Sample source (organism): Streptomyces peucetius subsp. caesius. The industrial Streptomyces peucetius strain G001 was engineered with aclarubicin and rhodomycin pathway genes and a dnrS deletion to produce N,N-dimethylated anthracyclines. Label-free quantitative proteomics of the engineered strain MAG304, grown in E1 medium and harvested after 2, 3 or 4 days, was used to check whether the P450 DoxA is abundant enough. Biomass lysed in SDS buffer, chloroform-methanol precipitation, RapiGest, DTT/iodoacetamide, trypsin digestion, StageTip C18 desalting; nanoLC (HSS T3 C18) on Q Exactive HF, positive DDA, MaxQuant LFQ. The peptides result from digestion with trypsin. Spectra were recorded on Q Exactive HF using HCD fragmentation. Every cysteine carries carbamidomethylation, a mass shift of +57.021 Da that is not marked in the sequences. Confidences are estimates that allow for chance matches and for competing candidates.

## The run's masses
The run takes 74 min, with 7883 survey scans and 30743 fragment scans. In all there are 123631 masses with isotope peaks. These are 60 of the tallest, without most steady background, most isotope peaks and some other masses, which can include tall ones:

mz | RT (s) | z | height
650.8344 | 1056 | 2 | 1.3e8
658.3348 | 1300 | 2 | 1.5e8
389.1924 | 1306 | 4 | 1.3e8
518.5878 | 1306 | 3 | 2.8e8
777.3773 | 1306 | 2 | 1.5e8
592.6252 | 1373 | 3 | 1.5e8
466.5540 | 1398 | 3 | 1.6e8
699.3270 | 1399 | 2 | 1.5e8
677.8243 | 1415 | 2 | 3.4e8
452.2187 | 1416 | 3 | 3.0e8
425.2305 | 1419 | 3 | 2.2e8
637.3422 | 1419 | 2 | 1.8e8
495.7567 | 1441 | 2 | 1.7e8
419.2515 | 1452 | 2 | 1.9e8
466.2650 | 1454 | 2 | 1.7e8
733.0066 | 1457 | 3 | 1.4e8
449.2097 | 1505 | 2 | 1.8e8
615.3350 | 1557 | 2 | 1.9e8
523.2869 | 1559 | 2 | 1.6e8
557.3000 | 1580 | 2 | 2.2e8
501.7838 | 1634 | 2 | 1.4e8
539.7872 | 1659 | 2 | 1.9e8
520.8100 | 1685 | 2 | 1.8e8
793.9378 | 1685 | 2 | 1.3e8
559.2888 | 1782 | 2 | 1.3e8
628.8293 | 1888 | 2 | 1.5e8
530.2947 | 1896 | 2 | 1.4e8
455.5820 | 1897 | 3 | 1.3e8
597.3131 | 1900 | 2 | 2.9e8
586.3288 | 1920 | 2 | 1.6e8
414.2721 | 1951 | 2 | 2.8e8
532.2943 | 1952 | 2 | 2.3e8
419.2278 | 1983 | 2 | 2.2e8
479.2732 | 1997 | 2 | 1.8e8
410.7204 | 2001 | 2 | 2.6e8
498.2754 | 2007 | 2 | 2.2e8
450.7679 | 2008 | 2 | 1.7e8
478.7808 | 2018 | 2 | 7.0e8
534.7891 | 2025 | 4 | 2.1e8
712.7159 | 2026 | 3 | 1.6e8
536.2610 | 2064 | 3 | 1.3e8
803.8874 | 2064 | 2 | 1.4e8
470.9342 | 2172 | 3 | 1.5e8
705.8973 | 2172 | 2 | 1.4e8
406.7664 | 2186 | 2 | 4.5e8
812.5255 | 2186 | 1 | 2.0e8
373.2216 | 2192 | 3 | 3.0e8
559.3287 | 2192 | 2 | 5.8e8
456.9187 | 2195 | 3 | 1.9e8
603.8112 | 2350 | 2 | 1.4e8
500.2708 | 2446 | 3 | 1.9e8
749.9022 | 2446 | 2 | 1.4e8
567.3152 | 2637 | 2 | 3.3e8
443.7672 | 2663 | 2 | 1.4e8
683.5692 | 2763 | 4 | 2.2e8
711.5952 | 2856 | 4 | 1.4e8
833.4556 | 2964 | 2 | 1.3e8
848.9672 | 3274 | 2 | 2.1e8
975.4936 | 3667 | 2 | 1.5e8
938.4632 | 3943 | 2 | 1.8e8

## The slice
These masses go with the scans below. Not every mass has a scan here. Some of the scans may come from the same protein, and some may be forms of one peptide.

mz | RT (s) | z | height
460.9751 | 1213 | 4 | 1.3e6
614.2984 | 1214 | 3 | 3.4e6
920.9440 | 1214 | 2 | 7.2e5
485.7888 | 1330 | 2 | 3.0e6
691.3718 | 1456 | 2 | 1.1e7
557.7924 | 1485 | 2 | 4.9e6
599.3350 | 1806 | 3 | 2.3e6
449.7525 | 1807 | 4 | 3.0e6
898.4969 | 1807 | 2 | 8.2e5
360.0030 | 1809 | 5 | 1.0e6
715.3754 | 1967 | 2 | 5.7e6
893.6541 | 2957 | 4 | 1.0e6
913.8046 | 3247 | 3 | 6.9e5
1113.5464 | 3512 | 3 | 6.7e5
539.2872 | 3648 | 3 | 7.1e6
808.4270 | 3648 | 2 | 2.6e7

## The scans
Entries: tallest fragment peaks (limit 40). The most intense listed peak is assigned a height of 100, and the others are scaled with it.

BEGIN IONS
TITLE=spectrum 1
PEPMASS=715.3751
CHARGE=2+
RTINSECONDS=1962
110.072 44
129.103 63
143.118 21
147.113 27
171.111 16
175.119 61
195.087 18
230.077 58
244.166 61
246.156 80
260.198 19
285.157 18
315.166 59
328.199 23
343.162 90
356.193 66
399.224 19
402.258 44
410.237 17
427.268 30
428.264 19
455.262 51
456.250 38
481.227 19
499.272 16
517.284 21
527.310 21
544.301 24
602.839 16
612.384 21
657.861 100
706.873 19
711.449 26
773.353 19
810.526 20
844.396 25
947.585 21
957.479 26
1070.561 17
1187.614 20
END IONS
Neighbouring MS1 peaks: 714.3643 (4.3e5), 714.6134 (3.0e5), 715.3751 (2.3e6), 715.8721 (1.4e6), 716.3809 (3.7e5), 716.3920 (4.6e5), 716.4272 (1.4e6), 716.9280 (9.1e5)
Peak assignments: 175.119: y1, 246.156: y2, 402.258: y3, 517.284: y4, 544.301: y10++, 657.861: y13++, 230.077: b3, 343.162: b4, 456.250: b5, 499.272: y4-H2O, 773.353: y7-NH3, 844.396: y8-NH3, 957.479: y9-NH3, 1070.561: y10-NH3, 315.166: a4, 143.118: int GI-CO, 171.111: int GI
Peptide call: DGGIILATGDDRAR (prob. 99%)

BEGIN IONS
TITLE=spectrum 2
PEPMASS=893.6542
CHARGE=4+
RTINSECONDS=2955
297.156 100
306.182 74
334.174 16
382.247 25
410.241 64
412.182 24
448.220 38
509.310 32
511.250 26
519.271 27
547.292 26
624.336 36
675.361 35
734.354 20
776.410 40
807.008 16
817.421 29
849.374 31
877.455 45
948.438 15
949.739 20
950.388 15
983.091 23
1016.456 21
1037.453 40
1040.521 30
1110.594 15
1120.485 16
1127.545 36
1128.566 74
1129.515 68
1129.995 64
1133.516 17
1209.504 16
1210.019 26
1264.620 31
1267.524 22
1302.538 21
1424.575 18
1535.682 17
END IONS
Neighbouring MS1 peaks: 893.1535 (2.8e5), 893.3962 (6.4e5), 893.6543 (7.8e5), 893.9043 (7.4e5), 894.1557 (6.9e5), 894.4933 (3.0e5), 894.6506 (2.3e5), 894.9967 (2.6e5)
Peak assignments: 519.271: y5, 675.361: y7, 776.410: y8, 877.455: y9, 1040.521: y10, 1127.545: y11, 1264.620: y12, 1037.453: y18++, 1129.515: y20++, 1209.504: y21++, 1302.538: y23++, 949.739: y25+++, 511.250: b5, 624.336: b6, 1120.485: y20-H2O++, 297.156: int PQA, 410.241: int PQAL, 412.182: int DPQA, 509.310: int PQALV
Peptide call: VDPQALVGWADCPSPCHHYDHSYTTGVMGGVR as its M+2 isotope (prob. 90%)

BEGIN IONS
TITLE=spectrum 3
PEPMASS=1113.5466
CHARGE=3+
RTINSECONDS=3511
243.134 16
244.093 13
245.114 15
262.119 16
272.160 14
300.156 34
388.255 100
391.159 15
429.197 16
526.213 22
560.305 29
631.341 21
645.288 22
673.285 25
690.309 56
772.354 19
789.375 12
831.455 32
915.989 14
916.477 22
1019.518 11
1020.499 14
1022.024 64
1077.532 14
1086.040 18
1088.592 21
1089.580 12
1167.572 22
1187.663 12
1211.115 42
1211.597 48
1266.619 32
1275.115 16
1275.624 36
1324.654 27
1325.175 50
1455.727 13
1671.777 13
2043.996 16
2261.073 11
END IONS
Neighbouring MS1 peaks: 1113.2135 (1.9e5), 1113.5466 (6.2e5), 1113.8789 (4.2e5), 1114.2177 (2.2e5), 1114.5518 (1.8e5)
Peak assignments: 388.255: y4, 560.305: y6, 631.341: y7, 831.455: y9, 1088.592: y12, 1187.663: y13, 915.989: y19++, 1022.024: y21++, 1086.040: y22++, 1167.572: y23++, 1211.115: y24++, 1275.115: y25++, 1324.654: y26++, 300.156: b3, 429.197: b4, 690.309: b6, 789.375: b7, 1077.532: y22-NH3++, 1266.619: y25-NH3++, 526.213: b5-NH3, 673.285: b6-NH3, 772.354: b7-NH3, 272.160: a3, 243.134: int LE, 244.093: int EN, 262.119: int NF, 391.159: int ENF, 1275.624: y25++ M+1
Peptide call: DALENFVQSYQPDAASREEVGTVSLAGDGIAK as its M+1 isotope (prob. 80%) or DALENFVQ[+0.9840]SYQPDAASREEVGTVSLAGDGIAK (prob. 10%)
The extra dalton could be deamidation or an isotope peak.

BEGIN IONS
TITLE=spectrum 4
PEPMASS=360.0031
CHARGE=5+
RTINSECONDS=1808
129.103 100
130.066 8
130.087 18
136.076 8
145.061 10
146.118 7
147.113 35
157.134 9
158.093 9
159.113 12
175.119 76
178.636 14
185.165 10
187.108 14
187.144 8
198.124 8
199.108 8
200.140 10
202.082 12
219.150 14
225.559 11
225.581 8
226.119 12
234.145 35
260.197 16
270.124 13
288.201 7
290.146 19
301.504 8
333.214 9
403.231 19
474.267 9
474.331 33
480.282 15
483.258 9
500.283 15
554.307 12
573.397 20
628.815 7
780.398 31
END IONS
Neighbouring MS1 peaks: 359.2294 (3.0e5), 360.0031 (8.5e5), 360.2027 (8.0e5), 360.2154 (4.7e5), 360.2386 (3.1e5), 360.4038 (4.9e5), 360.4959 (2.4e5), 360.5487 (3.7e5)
Peak assignments: 175.119: y1, 554.307: y4, 780.398: y6, 628.815: y10++, 200.140: b2, 158.093: y1-NH3, 500.283: b10-NH3++
Peptide call: AKAIGVSNFKPEHLER (prob. 90%)

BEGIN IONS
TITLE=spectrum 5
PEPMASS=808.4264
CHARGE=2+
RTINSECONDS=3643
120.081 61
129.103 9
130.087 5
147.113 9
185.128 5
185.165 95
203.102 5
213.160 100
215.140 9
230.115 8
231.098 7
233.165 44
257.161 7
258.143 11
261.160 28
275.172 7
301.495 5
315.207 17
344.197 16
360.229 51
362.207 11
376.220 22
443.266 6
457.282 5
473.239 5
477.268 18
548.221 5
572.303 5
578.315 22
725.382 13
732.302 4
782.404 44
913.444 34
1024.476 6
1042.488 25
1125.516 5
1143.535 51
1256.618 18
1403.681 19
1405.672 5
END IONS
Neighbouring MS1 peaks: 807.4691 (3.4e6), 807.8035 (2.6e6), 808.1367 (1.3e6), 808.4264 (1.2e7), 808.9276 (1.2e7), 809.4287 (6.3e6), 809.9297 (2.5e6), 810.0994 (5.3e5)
Peak assignments: 147.113: y1, 275.172: y2, 376.220: y3, 477.268: y4, 578.315: y5, 725.382: y6, 782.404: y7, 913.444: y8, 1042.488: y9, 1143.535: y10, 1256.618: y11, 1403.681: y12, 213.160: b2, 360.229: b3, 129.103: y1-H2O, 130.087: y1-NH3, 257.161: y2-H2O, 258.143: y2-NH3, 1024.476: y9-H2O, 1125.516: y10-H2O, 185.165: a2, 203.102: int TT, 215.140: int LT, 230.115: int TQ, 231.098: int TE, 233.165: int IF-CO, 261.160: int IF, 344.197: int FLT-H2O, 362.207: int FLT, 120.081: F immonium
Peptide call: VIFLTEMGFTTTQK (prob. 99%)

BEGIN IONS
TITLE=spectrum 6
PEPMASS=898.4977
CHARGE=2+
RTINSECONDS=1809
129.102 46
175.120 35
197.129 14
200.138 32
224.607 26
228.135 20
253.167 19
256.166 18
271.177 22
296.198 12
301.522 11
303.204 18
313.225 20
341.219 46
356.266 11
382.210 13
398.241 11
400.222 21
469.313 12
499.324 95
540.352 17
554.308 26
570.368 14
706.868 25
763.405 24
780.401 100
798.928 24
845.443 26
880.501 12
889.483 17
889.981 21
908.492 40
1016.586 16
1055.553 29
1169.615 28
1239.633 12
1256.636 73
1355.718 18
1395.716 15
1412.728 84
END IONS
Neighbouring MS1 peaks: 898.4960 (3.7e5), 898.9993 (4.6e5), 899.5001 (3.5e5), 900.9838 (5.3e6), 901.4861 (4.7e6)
Same neutral mass as scan 4, at another charge and at about the same time. Shared peaks include scan 4's b2, y1, y4 and y6.
Peak assignments: 175.120: y1, 554.308: y4, 780.401: y6, 908.492: y7, 1055.553: y8, 1169.615: y9, 1256.636: y10, 1355.718: y11, 1412.728: y12, 706.868: y12++, 763.405: y13++, 798.928: y14++, 200.138: b2, 271.177: b3, 540.352: b6, 1016.586: b10, 400.222: y3-NH3, 1239.633: y10-NH3, 1395.716: y12-NH3, 253.167: b3-H2O, 889.483: precursor-H2O++, 889.981: precursor-NH3++, 313.225: int KAI, 341.219: int AIGV
Peptide call: AKAIGVSNFKPEHLER (prob. 99%)

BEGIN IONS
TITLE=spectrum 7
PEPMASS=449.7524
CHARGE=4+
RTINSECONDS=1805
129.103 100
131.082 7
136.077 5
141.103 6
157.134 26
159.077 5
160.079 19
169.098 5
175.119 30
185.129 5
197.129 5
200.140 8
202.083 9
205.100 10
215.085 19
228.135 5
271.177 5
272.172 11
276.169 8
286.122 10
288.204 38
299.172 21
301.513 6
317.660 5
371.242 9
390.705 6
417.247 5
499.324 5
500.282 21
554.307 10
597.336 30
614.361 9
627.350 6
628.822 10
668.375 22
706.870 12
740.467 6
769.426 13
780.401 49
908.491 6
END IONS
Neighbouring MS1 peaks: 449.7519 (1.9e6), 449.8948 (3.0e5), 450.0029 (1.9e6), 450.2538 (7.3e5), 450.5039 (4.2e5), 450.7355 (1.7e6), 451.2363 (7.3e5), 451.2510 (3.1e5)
Same neutral mass as scan 6, in a different charge state and at about the same time. Recurring here: that scan's b2, b3, y1, y4, y6, y7 and y12++.
Peak assignments: 175.119: y1, 417.247: y3, 554.307: y4, 780.401: y6, 390.705: y6++, 908.491: y7, 628.822: y10++, 706.870: y12++, 200.140: b2, 271.177: b3, 500.282: b10-NH3++
Peptide call: AKAIGVSNFKPEHLER (prob. 98%)

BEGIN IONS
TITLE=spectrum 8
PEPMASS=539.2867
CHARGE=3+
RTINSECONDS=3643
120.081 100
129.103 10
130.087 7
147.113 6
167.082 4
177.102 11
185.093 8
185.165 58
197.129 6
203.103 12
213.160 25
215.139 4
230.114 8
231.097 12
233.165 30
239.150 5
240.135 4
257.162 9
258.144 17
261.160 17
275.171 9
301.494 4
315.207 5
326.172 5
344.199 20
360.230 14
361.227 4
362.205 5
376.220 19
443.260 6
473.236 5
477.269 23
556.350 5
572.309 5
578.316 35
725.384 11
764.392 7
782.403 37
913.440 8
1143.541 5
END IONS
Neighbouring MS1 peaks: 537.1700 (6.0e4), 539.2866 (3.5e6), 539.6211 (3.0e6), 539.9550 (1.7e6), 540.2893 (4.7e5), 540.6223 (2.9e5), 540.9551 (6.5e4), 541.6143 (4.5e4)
Same neutral mass as scan 5, at another charge and at about the same time. The peaks in common include scan 5's y2, y3, y4, y5, y6, y7, y8 and y10.
Peak assignments: 147.113: y1, 275.171: y2, 376.220: y3, 477.269: y4, 578.316: y5, 725.384: y6, 782.403: y7, 913.440: y8, 1143.541: y10, 213.160: b2, 360.230: b3, 129.103: y1-H2O, 130.087: y1-NH3, 257.162: y2-H2O, 258.144: y2-NH3, 764.392: y7-H2O, 556.350: b5-H2O, 185.165: a2, 185.093: int TT-H2O, 197.129: int LT-H2O, 203.103: int TT, 215.139: int LT, 230.114: int TQ, 231.097: int TE, 233.165: int IF-CO, 261.160: int IF, 120.081: F immonium
Peptide call: VIFLTEMGFTTTQK (prob. 99%)

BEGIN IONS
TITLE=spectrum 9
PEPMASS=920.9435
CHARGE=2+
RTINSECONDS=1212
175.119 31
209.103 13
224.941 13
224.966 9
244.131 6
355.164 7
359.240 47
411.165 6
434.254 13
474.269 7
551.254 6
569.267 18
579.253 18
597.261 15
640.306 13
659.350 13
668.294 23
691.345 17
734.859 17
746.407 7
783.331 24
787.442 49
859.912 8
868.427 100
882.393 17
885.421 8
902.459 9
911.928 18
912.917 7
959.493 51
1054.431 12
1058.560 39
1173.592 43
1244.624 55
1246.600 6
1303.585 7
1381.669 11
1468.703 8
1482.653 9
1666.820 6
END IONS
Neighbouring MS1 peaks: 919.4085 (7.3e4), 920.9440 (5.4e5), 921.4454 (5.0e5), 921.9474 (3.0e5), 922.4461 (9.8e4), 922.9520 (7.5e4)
Peak assignments: 175.119: y1, 359.240: y3, 474.269: y4, 659.350: y6, 787.442: y7, 902.459: y8, 959.493: y9, 1058.560: y10, 1173.592: y11, 1244.624: y12, 1381.669: y13, 691.345: y13++, 1468.703: y14, 734.859: y14++, 885.421: y17++, 244.131: b3, 597.261: b6, 668.294: b7, 783.331: b8, 882.393: b9, 1054.431: b11, 1482.653: b15, 355.164: b4-H2O, 579.253: b6-H2O, 569.267: a6, 640.306: a7, 911.928: precursor-H2O++, 209.103: int HA, 411.165: int SHAD
Peptide call: AATESHADVGDKANDAIR (prob. 99%)

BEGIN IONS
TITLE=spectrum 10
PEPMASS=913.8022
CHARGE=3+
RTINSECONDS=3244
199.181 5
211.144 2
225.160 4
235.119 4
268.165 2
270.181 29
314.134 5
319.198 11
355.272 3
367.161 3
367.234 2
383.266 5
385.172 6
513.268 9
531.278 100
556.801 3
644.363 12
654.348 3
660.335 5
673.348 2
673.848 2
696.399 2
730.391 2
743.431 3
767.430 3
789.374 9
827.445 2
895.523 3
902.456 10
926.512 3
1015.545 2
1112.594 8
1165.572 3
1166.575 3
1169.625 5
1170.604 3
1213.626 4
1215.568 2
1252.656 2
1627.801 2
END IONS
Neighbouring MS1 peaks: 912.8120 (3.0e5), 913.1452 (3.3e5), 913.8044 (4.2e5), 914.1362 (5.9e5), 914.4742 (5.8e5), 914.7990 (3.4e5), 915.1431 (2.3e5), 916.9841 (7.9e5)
Peak assignments: 660.335: y5, 789.374: y6, 902.456: y7, 1015.545: y8, 1112.594: y9, 556.801: y9++, 1169.625: y10, 827.445: b8, 926.512: b9, 1213.626: b12, 1627.801: b16, 199.181: a2, 268.165: int GPI
Peptide call: LIGATAHYVTADLDEGPIIEQEVER (prob. 90%)
From: Formyltetrahydrofolate deformylase (purU, A0ABY6IAB0)

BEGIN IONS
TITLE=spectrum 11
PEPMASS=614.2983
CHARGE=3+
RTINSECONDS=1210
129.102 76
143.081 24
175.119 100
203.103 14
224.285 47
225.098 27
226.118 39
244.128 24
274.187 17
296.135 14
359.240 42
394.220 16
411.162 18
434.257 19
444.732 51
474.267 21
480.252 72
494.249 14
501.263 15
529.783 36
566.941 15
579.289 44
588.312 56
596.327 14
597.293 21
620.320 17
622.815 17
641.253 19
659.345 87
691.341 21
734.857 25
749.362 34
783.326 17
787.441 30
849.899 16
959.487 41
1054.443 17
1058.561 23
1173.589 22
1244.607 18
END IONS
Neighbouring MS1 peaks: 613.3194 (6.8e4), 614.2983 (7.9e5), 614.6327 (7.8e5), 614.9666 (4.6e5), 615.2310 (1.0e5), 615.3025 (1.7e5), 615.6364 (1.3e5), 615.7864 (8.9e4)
Same neutral mass as scan 9, at another charge and at about the same time. Shared peaks include scan 9's y6, y7, y9, y10, y11, y12, y13++ and y14++.
Peak assignments: 175.119: y1, 359.240: y3, 474.267: y4, 588.312: y5, 659.345: y6, 787.441: y7, 394.220: y7++, 959.487: y9, 480.252: y9++, 1058.561: y10, 529.783: y10++, 1173.589: y11, 1244.607: y12, 622.815: y12++, 691.341: y13++, 734.857: y14++, 849.899: y16++, 566.941: y16+++, 143.081: b2, 244.128: b3, 783.326: b8, 1054.443: b11, 226.118: b3-H2O, 225.098: int SH, 296.135: int SHA, 411.162: int SHAD
Peptide call: AATESHADVGDKANDAIR (prob. 99%)

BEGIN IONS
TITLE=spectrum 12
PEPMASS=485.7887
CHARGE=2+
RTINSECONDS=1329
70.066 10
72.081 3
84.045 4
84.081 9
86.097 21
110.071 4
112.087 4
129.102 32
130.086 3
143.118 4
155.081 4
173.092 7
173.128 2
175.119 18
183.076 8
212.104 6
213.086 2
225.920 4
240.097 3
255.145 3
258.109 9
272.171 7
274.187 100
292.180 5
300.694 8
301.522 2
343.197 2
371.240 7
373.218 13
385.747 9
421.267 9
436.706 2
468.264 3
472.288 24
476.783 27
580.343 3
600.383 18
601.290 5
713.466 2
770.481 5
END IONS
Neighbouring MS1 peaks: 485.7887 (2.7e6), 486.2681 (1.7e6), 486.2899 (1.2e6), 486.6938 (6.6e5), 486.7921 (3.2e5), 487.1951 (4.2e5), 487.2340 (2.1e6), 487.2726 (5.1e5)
Peak assignments: 175.119: y1, 272.171: y2, 373.218: y3, 472.288: y4, 600.383: y5, 300.694: y5++, 713.466: y6, 770.481: y7, 385.747: y7++, 421.267: y8++, 258.109: b3, 255.145: y2-NH3, 292.180: y5-NH3++, 183.076: b2-H2O, 240.097: b3-H2O, 580.343: b6-H2O, 173.092: a2, 476.783: precursor-H2O++, 70.066: P immonium, 72.081: V immonium, 84.045: E-H2O immonium, 84.081: K-NH3 immonium, 86.097: L/I immonium, 112.087: R-NH3 immonium
Peptide call: EAGLKVTPR (prob. 99%)

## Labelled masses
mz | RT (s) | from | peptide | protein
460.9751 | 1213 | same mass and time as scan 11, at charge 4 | AATESHADVGDKANDAIR | -
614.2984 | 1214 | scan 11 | AATESHADVGDKANDAIR | -
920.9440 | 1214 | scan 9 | AATESHADVGDKANDAIR | -
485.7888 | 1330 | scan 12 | EAGLKVTPR | -
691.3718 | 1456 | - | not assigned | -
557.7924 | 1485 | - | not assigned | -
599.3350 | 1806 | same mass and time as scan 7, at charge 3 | AKAIGVSNFKPEHLER | -
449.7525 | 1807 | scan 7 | AKAIGVSNFKPEHLER | -
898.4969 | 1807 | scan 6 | AKAIGVSNFKPEHLER | -
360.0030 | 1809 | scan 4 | AKAIGVSNFKPEHLER | -
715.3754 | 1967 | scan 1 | DGGIILATGDDRAR | -
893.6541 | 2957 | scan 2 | VDPQALVGWADCPSPCHHYDHSYTTGVMGGVR as its M+2 isotope | -
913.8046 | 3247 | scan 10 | LIGATAHYVTADLDEGPIIEQEVER | purU
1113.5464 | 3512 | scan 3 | DALENFVQSYQPDAASREEVGTVSLAGDGIAK as its M+1 isotope (uncertain) | -
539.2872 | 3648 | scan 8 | VIFLTEMGFTTTQK | -
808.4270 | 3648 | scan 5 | VIFLTEMGFTTTQK | -